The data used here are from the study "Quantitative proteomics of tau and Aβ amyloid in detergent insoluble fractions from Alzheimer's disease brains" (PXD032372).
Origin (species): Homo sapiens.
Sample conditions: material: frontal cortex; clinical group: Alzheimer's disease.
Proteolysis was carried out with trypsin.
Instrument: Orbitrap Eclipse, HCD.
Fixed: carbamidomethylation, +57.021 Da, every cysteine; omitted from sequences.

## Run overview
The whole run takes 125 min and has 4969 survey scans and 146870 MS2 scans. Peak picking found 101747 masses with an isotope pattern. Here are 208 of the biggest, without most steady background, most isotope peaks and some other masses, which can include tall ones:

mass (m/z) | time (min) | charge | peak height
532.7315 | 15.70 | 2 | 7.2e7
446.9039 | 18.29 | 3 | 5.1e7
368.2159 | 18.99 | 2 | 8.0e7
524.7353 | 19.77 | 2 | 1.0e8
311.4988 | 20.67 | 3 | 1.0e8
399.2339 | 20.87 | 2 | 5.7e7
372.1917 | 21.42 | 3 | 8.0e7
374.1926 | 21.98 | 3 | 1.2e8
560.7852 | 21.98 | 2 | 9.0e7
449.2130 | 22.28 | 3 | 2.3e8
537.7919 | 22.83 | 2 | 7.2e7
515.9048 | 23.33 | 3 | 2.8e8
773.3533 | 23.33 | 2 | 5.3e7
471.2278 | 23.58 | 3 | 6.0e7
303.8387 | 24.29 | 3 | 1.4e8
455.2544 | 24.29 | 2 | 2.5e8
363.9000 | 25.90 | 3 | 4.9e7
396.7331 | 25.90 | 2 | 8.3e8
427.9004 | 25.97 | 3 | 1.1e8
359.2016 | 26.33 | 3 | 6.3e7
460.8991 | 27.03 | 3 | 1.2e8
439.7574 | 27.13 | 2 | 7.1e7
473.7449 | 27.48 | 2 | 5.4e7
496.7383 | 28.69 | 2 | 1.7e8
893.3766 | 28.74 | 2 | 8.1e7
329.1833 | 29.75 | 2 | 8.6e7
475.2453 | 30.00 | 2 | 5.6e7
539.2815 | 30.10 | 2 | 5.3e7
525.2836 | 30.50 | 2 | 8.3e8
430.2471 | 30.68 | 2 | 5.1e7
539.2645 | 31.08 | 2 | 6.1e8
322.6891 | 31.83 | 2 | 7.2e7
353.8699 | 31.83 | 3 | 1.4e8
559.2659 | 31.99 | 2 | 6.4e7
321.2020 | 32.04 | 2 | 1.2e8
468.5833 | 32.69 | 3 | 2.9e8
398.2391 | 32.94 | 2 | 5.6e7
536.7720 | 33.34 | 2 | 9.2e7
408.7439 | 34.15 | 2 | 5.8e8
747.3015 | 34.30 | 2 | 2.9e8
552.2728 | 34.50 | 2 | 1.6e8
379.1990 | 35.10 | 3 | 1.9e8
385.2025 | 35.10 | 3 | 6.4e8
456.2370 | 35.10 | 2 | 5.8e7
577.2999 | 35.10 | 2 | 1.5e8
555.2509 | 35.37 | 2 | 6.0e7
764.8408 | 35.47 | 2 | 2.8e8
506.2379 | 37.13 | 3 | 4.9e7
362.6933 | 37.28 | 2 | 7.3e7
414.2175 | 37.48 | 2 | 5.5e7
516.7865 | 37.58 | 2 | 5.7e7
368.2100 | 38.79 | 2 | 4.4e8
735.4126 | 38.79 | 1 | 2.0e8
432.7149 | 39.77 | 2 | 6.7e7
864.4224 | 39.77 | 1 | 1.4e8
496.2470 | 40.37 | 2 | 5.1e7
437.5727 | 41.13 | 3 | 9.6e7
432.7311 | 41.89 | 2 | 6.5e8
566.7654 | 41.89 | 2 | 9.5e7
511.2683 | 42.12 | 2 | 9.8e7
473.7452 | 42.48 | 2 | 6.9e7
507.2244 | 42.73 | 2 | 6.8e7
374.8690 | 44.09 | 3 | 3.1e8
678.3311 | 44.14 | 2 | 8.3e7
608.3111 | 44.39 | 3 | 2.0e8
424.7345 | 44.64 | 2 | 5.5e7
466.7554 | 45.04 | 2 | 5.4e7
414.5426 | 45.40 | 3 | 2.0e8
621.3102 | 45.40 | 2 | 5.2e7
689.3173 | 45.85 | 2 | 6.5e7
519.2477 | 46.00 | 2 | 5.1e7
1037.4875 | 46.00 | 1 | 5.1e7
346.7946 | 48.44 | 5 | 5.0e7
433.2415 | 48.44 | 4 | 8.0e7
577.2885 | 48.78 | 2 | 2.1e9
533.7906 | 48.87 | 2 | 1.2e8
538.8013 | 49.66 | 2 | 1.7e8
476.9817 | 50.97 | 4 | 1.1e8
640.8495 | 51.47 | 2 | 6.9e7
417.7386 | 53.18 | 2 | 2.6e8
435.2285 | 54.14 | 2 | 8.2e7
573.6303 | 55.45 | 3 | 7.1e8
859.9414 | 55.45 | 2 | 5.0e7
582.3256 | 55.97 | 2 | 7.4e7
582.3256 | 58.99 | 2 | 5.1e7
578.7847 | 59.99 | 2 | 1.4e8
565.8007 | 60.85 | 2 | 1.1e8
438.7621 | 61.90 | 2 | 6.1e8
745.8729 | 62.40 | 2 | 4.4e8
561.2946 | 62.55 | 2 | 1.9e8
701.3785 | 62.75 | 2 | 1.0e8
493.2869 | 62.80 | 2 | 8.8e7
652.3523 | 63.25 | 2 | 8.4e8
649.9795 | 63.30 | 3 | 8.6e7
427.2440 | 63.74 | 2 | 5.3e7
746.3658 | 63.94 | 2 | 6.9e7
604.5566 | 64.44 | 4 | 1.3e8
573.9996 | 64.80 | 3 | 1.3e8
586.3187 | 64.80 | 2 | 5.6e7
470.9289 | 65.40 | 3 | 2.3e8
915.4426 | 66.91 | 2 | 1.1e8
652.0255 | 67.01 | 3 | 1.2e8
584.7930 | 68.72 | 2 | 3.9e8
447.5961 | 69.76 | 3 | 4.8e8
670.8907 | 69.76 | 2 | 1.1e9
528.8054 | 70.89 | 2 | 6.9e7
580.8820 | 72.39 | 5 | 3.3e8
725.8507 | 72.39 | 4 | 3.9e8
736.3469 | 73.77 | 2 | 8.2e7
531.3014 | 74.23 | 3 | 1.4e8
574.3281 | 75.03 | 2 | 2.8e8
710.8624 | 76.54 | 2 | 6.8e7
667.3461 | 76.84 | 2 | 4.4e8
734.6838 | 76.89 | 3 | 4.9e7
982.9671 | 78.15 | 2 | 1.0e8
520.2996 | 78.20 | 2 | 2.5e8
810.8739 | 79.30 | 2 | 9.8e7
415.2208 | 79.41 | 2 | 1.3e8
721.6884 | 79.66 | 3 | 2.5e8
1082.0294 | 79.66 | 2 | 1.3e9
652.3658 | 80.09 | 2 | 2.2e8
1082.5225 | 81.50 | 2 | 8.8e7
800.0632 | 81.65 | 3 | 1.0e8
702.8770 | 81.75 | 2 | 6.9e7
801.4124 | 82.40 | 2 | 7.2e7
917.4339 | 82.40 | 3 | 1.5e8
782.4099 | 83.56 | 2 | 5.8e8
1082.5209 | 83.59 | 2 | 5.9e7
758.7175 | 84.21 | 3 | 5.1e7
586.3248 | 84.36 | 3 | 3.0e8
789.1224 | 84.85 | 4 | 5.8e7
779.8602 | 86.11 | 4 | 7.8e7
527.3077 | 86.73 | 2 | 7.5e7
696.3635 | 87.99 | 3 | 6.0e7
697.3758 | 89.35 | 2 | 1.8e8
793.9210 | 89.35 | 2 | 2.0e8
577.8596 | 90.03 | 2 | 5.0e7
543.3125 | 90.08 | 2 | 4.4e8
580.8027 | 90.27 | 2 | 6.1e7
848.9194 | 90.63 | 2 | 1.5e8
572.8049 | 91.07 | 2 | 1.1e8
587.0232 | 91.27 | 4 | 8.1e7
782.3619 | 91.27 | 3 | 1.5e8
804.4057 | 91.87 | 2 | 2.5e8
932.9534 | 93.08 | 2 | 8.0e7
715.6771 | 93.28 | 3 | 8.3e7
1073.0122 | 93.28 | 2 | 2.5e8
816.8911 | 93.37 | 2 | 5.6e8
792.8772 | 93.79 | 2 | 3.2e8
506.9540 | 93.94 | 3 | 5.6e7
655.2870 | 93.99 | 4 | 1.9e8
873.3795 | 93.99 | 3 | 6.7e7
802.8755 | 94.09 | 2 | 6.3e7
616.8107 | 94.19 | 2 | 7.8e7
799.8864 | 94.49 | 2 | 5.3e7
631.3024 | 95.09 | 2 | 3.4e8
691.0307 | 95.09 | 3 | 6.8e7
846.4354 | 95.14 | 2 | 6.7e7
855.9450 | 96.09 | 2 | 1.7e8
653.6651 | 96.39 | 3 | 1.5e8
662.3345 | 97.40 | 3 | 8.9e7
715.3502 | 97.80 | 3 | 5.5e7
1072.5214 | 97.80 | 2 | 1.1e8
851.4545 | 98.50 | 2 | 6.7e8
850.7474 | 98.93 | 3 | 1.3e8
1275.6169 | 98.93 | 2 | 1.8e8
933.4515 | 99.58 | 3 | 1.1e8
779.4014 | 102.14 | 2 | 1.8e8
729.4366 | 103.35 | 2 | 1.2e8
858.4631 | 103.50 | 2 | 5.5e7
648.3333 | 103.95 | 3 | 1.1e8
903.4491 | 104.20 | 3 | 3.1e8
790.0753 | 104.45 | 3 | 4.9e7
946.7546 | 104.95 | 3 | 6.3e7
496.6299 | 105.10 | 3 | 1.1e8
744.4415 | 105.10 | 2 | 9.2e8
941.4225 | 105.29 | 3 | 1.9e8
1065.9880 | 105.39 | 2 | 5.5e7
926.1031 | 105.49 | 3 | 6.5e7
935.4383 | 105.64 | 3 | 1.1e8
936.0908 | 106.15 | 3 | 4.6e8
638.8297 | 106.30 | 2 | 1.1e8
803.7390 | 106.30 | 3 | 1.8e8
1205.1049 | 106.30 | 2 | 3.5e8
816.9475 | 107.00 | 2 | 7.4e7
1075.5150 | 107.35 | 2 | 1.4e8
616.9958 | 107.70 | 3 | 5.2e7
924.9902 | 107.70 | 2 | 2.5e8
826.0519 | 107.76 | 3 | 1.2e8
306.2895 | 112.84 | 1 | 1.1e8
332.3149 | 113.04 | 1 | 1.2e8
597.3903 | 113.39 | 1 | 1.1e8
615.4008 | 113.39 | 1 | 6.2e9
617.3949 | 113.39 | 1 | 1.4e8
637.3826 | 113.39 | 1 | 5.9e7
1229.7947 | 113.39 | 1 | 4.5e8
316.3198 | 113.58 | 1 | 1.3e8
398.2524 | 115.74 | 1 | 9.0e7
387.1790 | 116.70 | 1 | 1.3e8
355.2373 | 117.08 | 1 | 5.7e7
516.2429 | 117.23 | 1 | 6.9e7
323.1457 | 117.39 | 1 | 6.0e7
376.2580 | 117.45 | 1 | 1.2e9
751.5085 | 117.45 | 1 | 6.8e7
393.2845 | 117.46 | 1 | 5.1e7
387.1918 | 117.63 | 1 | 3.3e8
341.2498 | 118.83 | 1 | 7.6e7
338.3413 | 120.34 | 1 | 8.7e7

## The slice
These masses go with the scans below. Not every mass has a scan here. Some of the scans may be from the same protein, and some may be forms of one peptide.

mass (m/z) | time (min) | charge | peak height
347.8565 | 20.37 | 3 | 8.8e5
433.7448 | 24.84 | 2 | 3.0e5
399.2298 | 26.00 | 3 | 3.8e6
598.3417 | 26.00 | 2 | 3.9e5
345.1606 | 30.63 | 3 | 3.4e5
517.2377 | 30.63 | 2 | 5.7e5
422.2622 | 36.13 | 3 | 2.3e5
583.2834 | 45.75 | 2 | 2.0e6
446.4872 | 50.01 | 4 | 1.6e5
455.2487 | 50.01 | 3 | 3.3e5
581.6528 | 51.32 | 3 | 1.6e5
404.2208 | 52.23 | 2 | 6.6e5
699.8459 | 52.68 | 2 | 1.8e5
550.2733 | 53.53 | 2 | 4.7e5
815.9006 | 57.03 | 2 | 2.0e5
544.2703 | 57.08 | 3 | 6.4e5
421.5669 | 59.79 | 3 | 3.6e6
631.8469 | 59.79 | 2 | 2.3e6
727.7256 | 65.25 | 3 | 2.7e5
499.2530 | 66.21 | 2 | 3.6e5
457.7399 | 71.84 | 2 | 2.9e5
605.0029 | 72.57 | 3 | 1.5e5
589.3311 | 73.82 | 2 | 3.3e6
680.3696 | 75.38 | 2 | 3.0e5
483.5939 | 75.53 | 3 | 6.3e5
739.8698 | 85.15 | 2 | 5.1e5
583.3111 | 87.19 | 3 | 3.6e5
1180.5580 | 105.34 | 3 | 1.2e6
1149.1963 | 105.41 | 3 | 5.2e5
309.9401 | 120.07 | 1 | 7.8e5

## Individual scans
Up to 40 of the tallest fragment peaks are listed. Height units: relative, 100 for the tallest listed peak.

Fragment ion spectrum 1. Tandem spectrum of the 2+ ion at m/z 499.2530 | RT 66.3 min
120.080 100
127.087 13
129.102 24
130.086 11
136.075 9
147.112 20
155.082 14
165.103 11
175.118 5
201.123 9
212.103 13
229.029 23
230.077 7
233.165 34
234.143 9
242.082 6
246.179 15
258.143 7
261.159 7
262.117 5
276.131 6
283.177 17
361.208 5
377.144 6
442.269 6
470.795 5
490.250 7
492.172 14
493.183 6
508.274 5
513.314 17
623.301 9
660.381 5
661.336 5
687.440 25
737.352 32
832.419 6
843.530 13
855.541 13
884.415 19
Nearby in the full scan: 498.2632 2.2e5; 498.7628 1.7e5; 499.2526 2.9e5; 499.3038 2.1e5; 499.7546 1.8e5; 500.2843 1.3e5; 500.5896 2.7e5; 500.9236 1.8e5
Peak annotations: y1 = 147.112 | y2 = 246.179 | y3 = 361.208 | y4 = 508.274 | y5 = 623.301 | y6 = 737.352 | y7 = 884.415 | b2 = 261.159 | y1-H2O = 129.102 | y1-NH3 = 130.086 | a2 = 233.165 | precursor-H2O²⁺ = 490.250 | ND internal = 230.077 | FN internal = 262.117 | FND internal = 377.144 | NDFD internal = 492.172 | immonium F = 120.080
Rank 1: LFNDFDVK (0.99)

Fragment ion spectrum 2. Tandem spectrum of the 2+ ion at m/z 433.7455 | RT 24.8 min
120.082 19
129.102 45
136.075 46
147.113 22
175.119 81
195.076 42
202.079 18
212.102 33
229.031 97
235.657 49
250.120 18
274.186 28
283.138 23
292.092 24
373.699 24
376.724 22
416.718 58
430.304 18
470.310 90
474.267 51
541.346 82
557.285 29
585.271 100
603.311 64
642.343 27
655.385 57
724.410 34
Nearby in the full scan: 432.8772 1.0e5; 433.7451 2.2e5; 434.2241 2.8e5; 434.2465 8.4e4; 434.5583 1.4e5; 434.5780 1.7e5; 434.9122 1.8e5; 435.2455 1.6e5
Peak annotations: y1 = 175.119 | y2 = 274.186 | y4 = 470.310 | y4²⁺ = 235.657 | y5 = 541.346 | y6 = 655.385 | y7²⁺ = 376.724 | b2 = 212.102 | b2-NH3 = 195.076 | PNA internal = 283.138
Rank 1: NPNAPVVR (0.99)

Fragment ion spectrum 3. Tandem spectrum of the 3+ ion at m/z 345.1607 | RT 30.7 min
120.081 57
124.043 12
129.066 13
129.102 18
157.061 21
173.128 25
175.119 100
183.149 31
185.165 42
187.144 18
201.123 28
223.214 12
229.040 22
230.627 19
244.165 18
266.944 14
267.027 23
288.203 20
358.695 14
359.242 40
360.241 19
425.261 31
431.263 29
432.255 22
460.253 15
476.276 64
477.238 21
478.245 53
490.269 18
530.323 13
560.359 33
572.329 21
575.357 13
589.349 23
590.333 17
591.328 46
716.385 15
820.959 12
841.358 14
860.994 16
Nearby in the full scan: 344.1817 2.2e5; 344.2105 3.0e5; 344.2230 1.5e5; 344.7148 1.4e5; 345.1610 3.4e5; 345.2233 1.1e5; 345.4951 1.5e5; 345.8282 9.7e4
Peak annotations: y1 = 175.119 | y2 = 288.203 | y3 = 425.261 | y4 = 572.329 | y6 = 716.385 | y6²⁺ = 358.695 | immonium F = 120.081
Rank 1: SDDGSFHIR (0.99)

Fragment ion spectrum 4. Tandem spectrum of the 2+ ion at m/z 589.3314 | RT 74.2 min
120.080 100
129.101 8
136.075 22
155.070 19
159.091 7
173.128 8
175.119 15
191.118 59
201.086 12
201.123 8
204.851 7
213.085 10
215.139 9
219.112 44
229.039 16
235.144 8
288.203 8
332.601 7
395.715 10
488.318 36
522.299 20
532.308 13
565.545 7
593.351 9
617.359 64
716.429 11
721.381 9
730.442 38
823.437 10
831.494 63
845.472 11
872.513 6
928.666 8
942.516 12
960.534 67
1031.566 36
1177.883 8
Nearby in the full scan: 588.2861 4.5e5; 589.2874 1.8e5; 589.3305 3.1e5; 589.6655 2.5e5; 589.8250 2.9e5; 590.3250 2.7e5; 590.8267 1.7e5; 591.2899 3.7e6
Peak annotations: y1 = 175.119 | y2 = 288.203 | y4 = 488.318 | y5 = 617.359 | y6 = 730.442 | y7 = 831.494 | b2 = 219.112 | y8-NH3 = 942.516 | a2 = 191.118 | TV-CO internal = 173.128 | TV internal = 201.123 | TI internal = 215.139 | immonium F = 120.080
Rank 1: FAQTIETVLR (0.99)

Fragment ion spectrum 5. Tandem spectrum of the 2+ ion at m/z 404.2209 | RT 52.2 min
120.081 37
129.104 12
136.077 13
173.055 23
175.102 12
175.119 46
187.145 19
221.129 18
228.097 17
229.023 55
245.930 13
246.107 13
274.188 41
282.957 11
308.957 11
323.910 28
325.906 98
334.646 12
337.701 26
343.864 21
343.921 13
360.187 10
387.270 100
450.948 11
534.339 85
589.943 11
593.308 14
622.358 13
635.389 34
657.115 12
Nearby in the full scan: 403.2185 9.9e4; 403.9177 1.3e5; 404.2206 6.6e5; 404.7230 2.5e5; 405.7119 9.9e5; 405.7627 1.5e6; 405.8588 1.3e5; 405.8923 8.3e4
Peak annotations: y1 = 175.119 | y2 = 274.188 | y3 = 387.270 | y4 = 534.339 | y5 = 635.389 | b2 = 173.055 | y6-H2O²⁺ = 337.701 | a3 = 246.107 | immonium F = 120.081
Rank 1: DGTFLVR (0.99)

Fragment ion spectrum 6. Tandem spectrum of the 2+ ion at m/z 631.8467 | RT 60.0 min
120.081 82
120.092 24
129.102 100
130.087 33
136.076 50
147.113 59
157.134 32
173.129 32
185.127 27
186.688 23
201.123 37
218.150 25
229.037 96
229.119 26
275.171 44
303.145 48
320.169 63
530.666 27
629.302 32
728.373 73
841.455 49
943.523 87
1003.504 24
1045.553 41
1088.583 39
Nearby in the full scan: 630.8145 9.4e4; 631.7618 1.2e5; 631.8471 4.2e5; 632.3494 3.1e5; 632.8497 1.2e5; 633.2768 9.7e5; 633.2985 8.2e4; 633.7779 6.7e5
Peak annotations: y1 = 147.113 | y2 = 218.150 | y3 = 275.171 | y9 = 943.523 | b2 = 320.169 | b5 = 629.302 | b6 = 728.373 | b7 = 841.455 | b9 = 1045.553 | y1-H2O = 129.102 | y1-NH3 = 130.087 | y2-NH3 = 201.123 | b2-NH3 = 303.145 | immonium F = 120.081 | immonium Y = 136.076
Rank 1: YRPPDVLFGAK (0.99)

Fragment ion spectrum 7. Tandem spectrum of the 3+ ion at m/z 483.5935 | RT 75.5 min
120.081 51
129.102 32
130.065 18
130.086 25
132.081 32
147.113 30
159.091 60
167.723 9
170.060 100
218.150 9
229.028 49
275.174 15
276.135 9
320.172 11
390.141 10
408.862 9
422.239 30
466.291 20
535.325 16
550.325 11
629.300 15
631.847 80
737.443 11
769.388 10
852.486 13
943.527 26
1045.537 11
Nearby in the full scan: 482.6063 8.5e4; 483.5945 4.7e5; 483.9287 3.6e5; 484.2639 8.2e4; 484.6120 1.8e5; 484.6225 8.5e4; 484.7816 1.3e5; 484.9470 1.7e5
Against scan 6, this peptide measures about 186.08 Da heavier. Shared peaks include scan 6's y1, y2, y3 and y9.
Peak annotations: y1 = 147.113 | y2 = 218.150 | y3 = 275.174 | y4 = 422.239 | y5 = 535.325 | y9 = 943.527 | y10²⁺ = 550.325 | y11²⁺ = 631.847 | y1-H2O = 129.102 | y1-NH3 = 130.086 | FGA internal = 276.135 | YR internal = 320.172 | immonium F = 120.081 | immonium W = 159.091
Rank 1: WYRPPDVLFGAK (0.99)

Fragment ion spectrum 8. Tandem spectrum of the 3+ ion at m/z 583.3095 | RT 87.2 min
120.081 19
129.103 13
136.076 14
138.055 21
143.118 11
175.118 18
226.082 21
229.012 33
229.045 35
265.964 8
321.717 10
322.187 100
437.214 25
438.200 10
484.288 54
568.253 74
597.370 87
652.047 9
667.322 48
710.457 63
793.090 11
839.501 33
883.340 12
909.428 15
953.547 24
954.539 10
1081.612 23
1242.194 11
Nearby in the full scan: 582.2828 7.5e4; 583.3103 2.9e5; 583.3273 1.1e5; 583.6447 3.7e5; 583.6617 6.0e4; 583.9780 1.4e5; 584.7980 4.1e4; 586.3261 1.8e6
Peak annotations: y1 = 175.118 | y2 = 322.187 | y3 = 437.214 | y4 = 568.253 | y5 = 667.322 | y7 = 909.428 | b4 = 484.288 | b5 = 597.370 | b6 = 710.457 | b7 = 839.501 | b8 = 953.547 | b9 = 1081.612 | immonium F = 120.081
Rank 1: IRVDIIENQVMDFR (0.99)

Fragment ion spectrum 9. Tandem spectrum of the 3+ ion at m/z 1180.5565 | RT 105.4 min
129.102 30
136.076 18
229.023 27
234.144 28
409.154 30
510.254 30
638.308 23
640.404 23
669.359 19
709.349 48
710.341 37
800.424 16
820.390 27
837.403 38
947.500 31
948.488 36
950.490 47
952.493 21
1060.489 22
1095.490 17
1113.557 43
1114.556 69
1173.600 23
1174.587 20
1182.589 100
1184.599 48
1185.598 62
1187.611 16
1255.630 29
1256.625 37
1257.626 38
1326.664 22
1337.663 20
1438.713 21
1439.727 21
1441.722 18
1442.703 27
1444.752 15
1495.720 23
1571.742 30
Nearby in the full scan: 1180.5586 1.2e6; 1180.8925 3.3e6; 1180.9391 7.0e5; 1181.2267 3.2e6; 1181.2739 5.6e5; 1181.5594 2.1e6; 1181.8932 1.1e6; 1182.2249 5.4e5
Peak annotations: y2 = 234.144 | y4 = 510.254 | y5 = 638.308 | y6 = 709.349 | y7 = 837.403 | y8 = 950.490 | y9 = 1113.557 | y10 = 1184.599 | y11 = 1255.630 | y12 = 1326.664 | b6 = 640.404 | b7 = 800.424 | b8 = 947.500 | b10 = 1173.600 | y1-H2O = 129.102 | y7-NH3 = 820.390 | b12-H2O²⁺ = 710.341 | immonium Y = 136.076 | y10 13C = 1185.598 | y11 13C = 1256.625 | y11 13C2 = 1257.626
Rank 1: KSPLTICFPEYTGPNTYEDAAAYIQAQFESK (0.99)

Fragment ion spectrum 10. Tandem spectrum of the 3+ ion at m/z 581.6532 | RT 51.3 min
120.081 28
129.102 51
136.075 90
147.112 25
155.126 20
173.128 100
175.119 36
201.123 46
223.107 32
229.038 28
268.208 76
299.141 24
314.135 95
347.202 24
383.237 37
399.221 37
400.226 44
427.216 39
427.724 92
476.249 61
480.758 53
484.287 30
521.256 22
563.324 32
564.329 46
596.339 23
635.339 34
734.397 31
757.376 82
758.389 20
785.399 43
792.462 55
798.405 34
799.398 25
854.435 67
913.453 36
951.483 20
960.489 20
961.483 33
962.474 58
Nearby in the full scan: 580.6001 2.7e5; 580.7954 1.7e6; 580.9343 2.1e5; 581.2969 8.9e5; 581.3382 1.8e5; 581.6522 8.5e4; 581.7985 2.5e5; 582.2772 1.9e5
Peak annotations: y1 = 175.119 | y7 = 757.376 | y8 = 854.435 | y8²⁺ = 427.724 | y9 = 951.483 | y9²⁺ = 476.249 | b6 = 596.339 | b7²⁺ = 347.202 | b8 = 792.462 | b13²⁺ = 635.339
Rank 1: LGEKPAPVPPPGEDALR (0.90)

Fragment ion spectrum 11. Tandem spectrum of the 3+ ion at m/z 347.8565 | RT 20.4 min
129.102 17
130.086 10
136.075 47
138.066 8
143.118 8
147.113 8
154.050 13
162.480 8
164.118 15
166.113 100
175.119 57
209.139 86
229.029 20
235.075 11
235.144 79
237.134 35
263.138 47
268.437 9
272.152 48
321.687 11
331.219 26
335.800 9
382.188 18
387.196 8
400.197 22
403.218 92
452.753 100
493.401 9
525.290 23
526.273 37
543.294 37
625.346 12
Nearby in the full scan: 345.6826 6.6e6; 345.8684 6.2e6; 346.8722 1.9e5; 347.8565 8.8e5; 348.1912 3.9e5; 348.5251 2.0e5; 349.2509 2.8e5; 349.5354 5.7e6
Peak annotations: y1 = 175.119 | y2 = 331.219 | y2²⁺ = 166.113 | y4 = 543.294 | y4²⁺ = 272.152 | y5²⁺ = 321.687 | y6²⁺ = 403.218 | y7²⁺ = 452.753 | b2 = 237.134 | b3 = 400.197 | y4-H2O = 525.290 | y4-NH3 = 526.273 | y5-NH3 = 625.346 | b3-H2O = 382.188 | a2 = 209.139 | VY-CO internal = 235.144 | VY internal = 263.138 | immonium Y = 136.075
Rank 1: HVYVPDRR (0.99)

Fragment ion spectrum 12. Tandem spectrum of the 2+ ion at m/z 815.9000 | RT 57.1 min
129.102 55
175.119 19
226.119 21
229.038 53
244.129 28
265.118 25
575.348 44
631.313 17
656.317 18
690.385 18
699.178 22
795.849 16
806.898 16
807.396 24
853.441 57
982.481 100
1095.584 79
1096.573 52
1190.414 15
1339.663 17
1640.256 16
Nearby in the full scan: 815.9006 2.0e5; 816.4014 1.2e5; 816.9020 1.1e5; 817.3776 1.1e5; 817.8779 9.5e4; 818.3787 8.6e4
Peak annotations: y1 = 175.119 | y5 = 575.348 | y6 = 690.385 | y7 = 853.441 | y8 = 982.481 | y9 = 1095.584 | b5-H2O = 631.313 | a2 = 265.118 | precursor-H2O²⁺ = 806.898 | precursor-NH3²⁺ = 807.396 | DK internal = 244.129
Rank 1: EYDKLEYDVTVTR (0.99)

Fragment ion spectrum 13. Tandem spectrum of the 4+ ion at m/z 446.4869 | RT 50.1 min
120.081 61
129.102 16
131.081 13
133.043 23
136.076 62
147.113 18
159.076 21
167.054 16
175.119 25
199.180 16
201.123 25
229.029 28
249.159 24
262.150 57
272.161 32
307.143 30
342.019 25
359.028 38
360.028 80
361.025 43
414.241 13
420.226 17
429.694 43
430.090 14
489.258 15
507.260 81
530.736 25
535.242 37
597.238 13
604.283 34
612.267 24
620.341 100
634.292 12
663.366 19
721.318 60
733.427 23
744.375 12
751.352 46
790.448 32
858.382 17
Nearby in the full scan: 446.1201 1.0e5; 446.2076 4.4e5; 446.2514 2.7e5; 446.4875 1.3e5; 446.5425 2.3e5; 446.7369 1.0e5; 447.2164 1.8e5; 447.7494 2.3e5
Peak annotations: y1 = 175.119 | y2 = 262.150 | b4 = 414.241 | immonium C(cam) = 133.043
Rank 1: KIGDLACANIQHLSSR (0.60)
Further peaks fit a co-eluting peptide: TGIISLCK, 2+, precursor 446.25. Ions: y1 = 147.113 | b2 = 159.076 | b3 = 272.161 | y2 = 307.143 | y3 = 420.226 | y4 = 507.260 | y5 = 620.341 | y6 = 733.427 | y7 = 790.448

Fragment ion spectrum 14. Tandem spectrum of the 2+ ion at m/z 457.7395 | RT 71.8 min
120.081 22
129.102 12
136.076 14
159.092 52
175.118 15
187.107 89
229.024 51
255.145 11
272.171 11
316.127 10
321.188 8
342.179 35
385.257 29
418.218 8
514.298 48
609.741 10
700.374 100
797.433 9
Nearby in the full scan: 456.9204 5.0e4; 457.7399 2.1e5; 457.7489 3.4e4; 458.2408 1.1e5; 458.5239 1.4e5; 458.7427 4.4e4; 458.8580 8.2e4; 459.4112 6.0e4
Peak annotations: y1 = 175.118 | y2 = 272.171 | y3 = 385.257 | y4 = 514.298 | y5 = 700.374 | y2-NH3 = 255.145 | y5-NH3²⁺ = 342.179 | a2 = 187.107 | WE internal = 316.127 | immonium W = 159.092
Rank 1: DVWEIPR (0.99)

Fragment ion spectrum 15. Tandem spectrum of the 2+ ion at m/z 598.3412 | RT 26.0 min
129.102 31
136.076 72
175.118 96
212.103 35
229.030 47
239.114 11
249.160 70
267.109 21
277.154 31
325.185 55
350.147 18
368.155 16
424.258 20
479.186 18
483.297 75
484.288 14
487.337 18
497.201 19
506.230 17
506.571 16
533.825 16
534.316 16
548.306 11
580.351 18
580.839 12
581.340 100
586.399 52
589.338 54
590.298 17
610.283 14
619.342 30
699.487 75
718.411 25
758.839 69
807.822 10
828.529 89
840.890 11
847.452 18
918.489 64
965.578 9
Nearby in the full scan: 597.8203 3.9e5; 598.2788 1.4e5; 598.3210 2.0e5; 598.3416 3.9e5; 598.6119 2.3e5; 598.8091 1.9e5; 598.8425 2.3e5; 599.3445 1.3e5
Peak annotations: y1 = 175.118 | y4 = 487.337 | y5 = 586.399 | y6 = 699.487 | y7 = 828.529 | y8 = 965.578 | y8²⁺ = 483.297 | y9²⁺ = 533.825 | b3 = 368.155 | b4 = 497.201 | b5 = 610.283 | b3-H2O = 350.147 | b4-H2O = 479.186 | precursor-H2O²⁺ = 589.338 | TH internal = 239.114 | HE internal = 267.109
Rank 1: ETHEIVALKR (0.99)
Further peaks fit a co-eluting peptide: YLAEVASGEKK, 2+, precursor 597.82. Ions: b2 = 277.154 | y5 = 548.306 | y6 = 619.342 | y7 = 718.411 | y8 = 847.452 | y9 = 918.489

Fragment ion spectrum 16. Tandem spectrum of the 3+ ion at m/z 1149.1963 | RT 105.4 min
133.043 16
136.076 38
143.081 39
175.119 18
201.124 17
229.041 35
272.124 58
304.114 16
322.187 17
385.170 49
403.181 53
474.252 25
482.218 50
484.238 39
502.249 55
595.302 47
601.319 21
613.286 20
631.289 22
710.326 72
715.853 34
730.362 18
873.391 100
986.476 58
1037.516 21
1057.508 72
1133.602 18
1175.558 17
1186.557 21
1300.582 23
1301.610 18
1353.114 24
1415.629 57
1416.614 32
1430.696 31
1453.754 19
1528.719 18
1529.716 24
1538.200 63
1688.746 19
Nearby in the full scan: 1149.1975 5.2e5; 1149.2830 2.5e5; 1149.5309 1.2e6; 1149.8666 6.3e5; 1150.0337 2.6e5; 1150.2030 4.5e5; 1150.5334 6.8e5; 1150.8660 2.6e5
Peak annotations: y1 = 175.119 | y2 = 322.187 | y10 = 1430.696 | y10²⁺ = 715.853 | y22²⁺ = 1353.114 | y26²⁺ = 1538.200 | b2 = 143.081 | b3 = 272.124 | immonium C(cam) = 133.043 | immonium Y = 136.076
Rank 1: AAEVPSSVIEDCDNVVTGGDPFYDRFPWFR (0.90)

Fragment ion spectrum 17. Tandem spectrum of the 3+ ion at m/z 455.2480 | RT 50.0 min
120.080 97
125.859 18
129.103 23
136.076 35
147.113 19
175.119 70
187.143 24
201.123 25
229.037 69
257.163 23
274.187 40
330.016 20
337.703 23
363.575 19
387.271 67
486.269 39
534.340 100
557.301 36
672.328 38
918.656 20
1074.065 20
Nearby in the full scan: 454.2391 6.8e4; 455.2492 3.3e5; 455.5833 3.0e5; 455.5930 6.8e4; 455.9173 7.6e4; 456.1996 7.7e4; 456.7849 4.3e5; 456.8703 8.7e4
Relative to scan 5, the neutral mass is about 556.29 Da heavier. Recurring here: scan 5's y1, y2, y3 and y4.
Peak annotations: y1 = 175.119 | y2 = 274.187 | y3 = 387.271 | y4 = 534.340 | b4 = 486.269 | b5 = 557.301 | b6 = 672.328 | y2-NH3 = 257.163 | y6-H2O²⁺ = 337.703 | immonium F = 120.080
Rank 1: LRDTADGTFLVR (0.99)

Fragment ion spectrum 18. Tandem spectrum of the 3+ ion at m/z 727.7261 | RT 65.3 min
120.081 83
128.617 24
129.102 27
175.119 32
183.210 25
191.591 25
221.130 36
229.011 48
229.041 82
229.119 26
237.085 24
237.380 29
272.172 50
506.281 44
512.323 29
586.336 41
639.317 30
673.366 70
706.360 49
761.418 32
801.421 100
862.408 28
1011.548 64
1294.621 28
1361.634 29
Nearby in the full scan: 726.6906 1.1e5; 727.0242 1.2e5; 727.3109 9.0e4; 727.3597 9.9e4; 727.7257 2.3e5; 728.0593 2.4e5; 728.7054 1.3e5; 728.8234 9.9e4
Peak annotations: y1 = 175.119 | y5 = 586.336 | y6 = 673.366 | y7 = 801.421 | y9 = 1011.548 | y9²⁺ = 506.281 | b5 = 512.323
Rank 1: KGLNVIGASDQSPLQSPSNLR (0.90)

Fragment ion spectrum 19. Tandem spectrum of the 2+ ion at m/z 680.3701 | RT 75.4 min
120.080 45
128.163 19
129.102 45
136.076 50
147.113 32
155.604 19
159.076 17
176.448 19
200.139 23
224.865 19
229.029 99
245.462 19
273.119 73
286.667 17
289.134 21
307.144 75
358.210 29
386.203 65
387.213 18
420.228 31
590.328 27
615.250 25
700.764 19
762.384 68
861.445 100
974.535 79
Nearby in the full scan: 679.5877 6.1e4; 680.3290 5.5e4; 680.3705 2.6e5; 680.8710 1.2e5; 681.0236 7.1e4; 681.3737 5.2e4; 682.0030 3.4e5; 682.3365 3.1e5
Peak annotations: y1 = 147.113 | y2 = 307.144 | y3 = 420.228 | y5 = 590.328 | y7 = 762.384 | y8 = 861.445 | y9 = 974.535 | b2 = 159.076 | b3 = 273.119 | b4 = 386.203 | y1-H2O = 129.102 | y2-H2O = 289.134 | a4 = 358.210
Rank 1: SANILVGN[Deamidated]GLICK (0.95)

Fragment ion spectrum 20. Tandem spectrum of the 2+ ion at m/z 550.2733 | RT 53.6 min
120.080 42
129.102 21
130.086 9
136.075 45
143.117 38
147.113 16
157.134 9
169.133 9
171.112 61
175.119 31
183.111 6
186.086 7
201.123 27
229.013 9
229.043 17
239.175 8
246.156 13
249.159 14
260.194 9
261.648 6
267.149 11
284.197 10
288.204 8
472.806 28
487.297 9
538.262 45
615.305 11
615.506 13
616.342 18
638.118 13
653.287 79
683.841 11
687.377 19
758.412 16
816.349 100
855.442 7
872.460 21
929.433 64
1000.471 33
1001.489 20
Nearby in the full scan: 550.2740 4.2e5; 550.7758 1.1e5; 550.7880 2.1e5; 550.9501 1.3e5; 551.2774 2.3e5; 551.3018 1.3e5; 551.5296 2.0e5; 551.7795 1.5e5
Peak annotations: y1 = 175.119 | y2 = 246.156 | y4 = 538.262 | y5 = 653.287 | y6 = 816.349 | y7 = 929.433 | y8 = 1000.471 | b2 = 171.112 | b3 = 284.197 | a2 = 143.117 | immonium Y = 136.075
Rank 1: VALYDYEAR (0.99)

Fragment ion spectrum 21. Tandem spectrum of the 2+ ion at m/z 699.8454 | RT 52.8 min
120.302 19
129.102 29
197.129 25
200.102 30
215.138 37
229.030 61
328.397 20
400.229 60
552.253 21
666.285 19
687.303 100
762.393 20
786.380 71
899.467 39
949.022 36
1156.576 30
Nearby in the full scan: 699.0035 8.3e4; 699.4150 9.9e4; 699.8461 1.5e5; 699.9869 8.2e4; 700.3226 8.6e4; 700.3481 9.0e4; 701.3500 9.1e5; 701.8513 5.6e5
Peak annotations: y3 = 400.229 | y6 = 687.303 | y7 = 786.380 | y8 = 899.467 | y10 = 1156.576 | a2 = 215.138
Rank 1: EIEQLVGDDPQR (0.90)

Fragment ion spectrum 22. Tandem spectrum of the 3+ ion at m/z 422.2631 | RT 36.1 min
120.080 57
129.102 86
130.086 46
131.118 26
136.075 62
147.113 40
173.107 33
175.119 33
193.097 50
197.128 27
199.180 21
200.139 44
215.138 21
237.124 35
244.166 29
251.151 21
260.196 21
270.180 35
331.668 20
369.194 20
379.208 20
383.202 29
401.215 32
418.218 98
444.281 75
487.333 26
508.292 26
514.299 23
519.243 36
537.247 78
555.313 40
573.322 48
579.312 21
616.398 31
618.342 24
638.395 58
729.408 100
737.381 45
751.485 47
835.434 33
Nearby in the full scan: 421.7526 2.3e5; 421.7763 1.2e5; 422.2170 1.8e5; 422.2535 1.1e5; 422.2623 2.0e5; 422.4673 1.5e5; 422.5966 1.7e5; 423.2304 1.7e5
Peak annotations: y1 = 147.113 | y2 = 260.196 | y5 = 638.395 | y6 = 751.485 | b4 = 401.215 | b5 = 514.299 | y1-H2O = 129.102 | y1-NH3 = 130.086 | y4-NH3 = 508.292 | b4-H2O = 383.202
Rank 1: KGNTLLLQHLK (0.99)

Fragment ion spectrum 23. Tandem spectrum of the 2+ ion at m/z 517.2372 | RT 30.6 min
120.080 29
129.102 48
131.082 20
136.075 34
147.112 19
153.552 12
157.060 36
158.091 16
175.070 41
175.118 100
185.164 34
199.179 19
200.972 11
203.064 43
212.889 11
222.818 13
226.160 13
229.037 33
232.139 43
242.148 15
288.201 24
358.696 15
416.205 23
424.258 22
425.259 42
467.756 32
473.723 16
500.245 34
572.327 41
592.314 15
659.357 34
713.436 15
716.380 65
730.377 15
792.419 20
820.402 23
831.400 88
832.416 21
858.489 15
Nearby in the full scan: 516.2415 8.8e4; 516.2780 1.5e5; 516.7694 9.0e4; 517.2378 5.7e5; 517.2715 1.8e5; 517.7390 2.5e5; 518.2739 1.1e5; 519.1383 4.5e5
The same neutral mass as scan 3, at another charge and at about the same time. The peaks in common include scan 3's y1, y2, y3, y4, y6 and y6²⁺.
Peak annotations: y1 = 175.118 | y2 = 288.201 | y3 = 425.259 | y4 = 572.327 | y5 = 659.357 | y6 = 716.380 | y6²⁺ = 358.696 | y7 = 831.400 | y7²⁺ = 416.205 | y8²⁺ = 473.723 | b2 = 203.064 | y1-NH3 = 158.091 | a2 = 175.070 | immonium F = 120.080
Rank 1: SDDGSFHIR (0.99)

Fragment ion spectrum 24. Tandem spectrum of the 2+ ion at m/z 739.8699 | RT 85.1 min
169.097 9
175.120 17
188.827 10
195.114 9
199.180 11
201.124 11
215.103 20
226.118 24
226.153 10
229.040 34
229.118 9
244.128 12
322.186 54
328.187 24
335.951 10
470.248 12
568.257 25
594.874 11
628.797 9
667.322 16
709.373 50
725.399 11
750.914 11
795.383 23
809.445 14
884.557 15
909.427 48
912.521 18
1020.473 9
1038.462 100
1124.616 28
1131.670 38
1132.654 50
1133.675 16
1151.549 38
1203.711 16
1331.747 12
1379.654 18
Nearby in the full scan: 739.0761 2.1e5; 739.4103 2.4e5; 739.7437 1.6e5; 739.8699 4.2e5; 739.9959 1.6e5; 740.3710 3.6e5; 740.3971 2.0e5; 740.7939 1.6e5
Against scan 8, the neutral mass is about 269.18 Da lighter. Recurring here: that scan's y1, y2, y4, y5 and y7. Shifted by that mass: that scan's b4 to 215.103 (b2 here), b5 to 328.187 (b3 here).
Peak annotations: y1 = 175.120 | y2 = 322.186 | y4 = 568.257 | y5 = 667.322 | y6 = 795.383 | y7 = 909.427 | y8 = 1038.462 | y9 = 1151.549 | y11 = 1379.654 | b2 = 215.103 | b3 = 328.187 | y8-H2O = 1020.473 | DI-CO internal = 201.124 | DI internal = 229.118
Rank 1: VDIIENQVMDFR (0.99)
Further peaks fit a co-eluting peptide: GSVISPTELEAPILVPHTAQR, 3+, precursor 739.08. Ions: b3 = 244.128 | y6 = 709.373 | y10 = 1131.670 | y12 = 1331.747

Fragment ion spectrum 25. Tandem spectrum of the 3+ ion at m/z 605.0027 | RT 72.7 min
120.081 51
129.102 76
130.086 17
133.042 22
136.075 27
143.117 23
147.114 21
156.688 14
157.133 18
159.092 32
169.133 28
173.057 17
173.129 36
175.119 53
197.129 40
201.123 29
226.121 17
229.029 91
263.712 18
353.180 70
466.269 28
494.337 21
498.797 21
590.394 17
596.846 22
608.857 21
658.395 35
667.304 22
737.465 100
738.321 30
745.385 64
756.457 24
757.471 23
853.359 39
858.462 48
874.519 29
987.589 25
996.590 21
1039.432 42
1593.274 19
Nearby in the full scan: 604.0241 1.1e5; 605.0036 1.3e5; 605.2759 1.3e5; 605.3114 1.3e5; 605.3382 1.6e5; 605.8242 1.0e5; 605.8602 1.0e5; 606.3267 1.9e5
Peak annotations: y1 = 175.119 | y7 = 737.465 | y8 = 874.519 | y11²⁺ = 608.857 | y12²⁺ = 658.395 | y14²⁺ = 756.457 | b2 = 173.057
Rank 1: DGEPVVTQLHPGPIVVR (0.90)

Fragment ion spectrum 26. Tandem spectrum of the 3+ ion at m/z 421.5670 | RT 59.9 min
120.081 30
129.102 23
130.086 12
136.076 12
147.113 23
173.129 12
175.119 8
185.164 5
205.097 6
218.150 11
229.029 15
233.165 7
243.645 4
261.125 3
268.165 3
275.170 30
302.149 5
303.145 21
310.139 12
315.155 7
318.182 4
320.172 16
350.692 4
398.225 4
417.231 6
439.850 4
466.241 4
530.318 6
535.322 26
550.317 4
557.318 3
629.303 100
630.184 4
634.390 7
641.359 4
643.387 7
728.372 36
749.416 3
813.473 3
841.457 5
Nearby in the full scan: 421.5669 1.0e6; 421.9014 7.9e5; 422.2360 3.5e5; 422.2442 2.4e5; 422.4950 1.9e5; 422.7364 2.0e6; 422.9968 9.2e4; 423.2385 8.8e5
Same neutral mass as scan 6, at another charge and at about the same time. Recurring here: that scan's b2, b5, b6, b7, y1, y2 and y3.
Peak annotations: y1 = 147.113 | y2 = 218.150 | y3 = 275.170 | y5 = 535.322 | y5²⁺ = 268.165 | y6 = 634.390 | y7 = 749.416 | y10²⁺ = 550.317 | b2 = 320.172 | b5 = 629.303 | b5²⁺ = 315.155 | b6 = 728.372 | b7 = 841.457 | y1-H2O = 129.102 | y1-NH3 = 130.086 | b2-NH3 = 303.145 | FG internal = 205.097 | PPD internal = 310.139 | LFG internal = 318.182 | RPPD internal = 466.241 | immonium F = 120.081 | immonium Y = 136.076
Rank 1: YRPPDVLFGAK (0.99)

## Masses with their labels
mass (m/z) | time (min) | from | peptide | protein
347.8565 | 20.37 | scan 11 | HVYVPDRR | PLEKHA5
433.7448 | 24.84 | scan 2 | NPNAPVVR | PLEKHA5
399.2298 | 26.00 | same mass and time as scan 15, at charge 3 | ETHEIVALKR | CDK5
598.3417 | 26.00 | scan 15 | ETHEIVALKR | CDK5
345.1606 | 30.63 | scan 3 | SDDGSFHIR | BLTP3B
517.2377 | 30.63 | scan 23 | SDDGSFHIR | BLTP3B
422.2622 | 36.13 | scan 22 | KGNTLLLQHLK | UBE2Q1
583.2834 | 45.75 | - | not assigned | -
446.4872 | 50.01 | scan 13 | KIGDLACANIQHLSSR (uncertain) | FASTKD5, if the peptide is right
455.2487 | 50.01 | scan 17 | LRDTADGTFLVR | PIK3R1
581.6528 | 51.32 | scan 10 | LGEKPAPVPPPGEDALR | SYT7 (or a close relative)
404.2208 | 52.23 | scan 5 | DGTFLVR | PIK3R1 (or a close relative)
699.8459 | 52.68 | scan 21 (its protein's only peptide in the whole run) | EIEQLVGDDPQR | RASD1 (rests on one peptide)
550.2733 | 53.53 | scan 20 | VALYDYEAR | FYN (or a close relative)
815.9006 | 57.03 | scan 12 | EYDKLEYDVTVTR | PLEKHA5
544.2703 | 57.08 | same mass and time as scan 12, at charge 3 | EYDKLEYDVTVTR | PLEKHA5
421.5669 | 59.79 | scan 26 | YRPPDVLFGAK | CDK5
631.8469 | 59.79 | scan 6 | YRPPDVLFGAK | CDK5
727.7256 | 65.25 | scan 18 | KGLNVIGASDQSPLQSPSNLR | PLEKHA5
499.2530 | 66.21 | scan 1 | LFNDFDVK | BLTP3B
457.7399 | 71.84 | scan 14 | DVWEIPR | FYN
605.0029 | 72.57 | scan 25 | DGEPVVTQLHPGPIVVR | ATG2A
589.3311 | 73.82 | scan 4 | FAQTIETVLR | ATG2A
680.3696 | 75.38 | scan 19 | SANILVGN[Deamidated]GLICK | FYN
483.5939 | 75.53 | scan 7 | WYRPPDVLFGAK | CDK5
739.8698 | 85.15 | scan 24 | VDIIENQVMDFR | GSTM3
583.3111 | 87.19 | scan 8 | IRVDIIENQVMDFR | GSTM3
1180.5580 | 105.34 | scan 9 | KSPLTICFPEYTGPNTYEDAAAYIQAQFESK | GNAO1
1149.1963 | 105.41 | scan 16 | AAEVPSSVIEDCDNVVTGGDPFYDRFPWFR | KIF1A
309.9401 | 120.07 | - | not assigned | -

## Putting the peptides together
- Scans 1, 3 and 23: 2 peptides of Bridge-like lipid transfer protein family member 3B (BLTP3B, A0JNW5). These scans cover residues 309-316 and 1352-1360 of its 1464 residues.
- Scans 2, 11, 12 and 18: 4 peptides of Pleckstrin homology domain-containing family A member 5 (PLEKHA5, Q9HAU0). These scans cover residues 165-172, 588-595, 721-733 and 922-942 of its 1116 residues.
- Scans 4 and 25: 2 peptides of Autophagy-related protein 2 homolog A (ATG2A, Q2TAZ0). These scans cover residues 156-165 and 1376-1392 of its 1938 residues.
- Scans 5 and 17: 2 peptides of Phosphatidylinositol 3-kinase regulatory subunit alpha (PIK3R1, P27986). These scans cover residues 347-358 of its 724 residues. 1 of the peptides could also come from a close relative.
- Scans 6, 7, 15 and 26: 3 peptides of Cyclin-dependent kinase 5 (CDK5, Q00535). These scans cover residues 25-34 and 166-177 of its 292 residues.
- Scans 8 and 24: 2 peptides of Glutathione S-transferase Mu 3 (GSTM3, P21266). These scans cover residues 99-112 of its 225 residues.
- Scans 14, 19 and 20: 3 peptides of Tyrosine-protein kinase Fyn (FYN, P06241). These scans cover residues 88-96, 262-268 and 393-405 of its 537 residues. 1 of the peptides could also come from a close relative.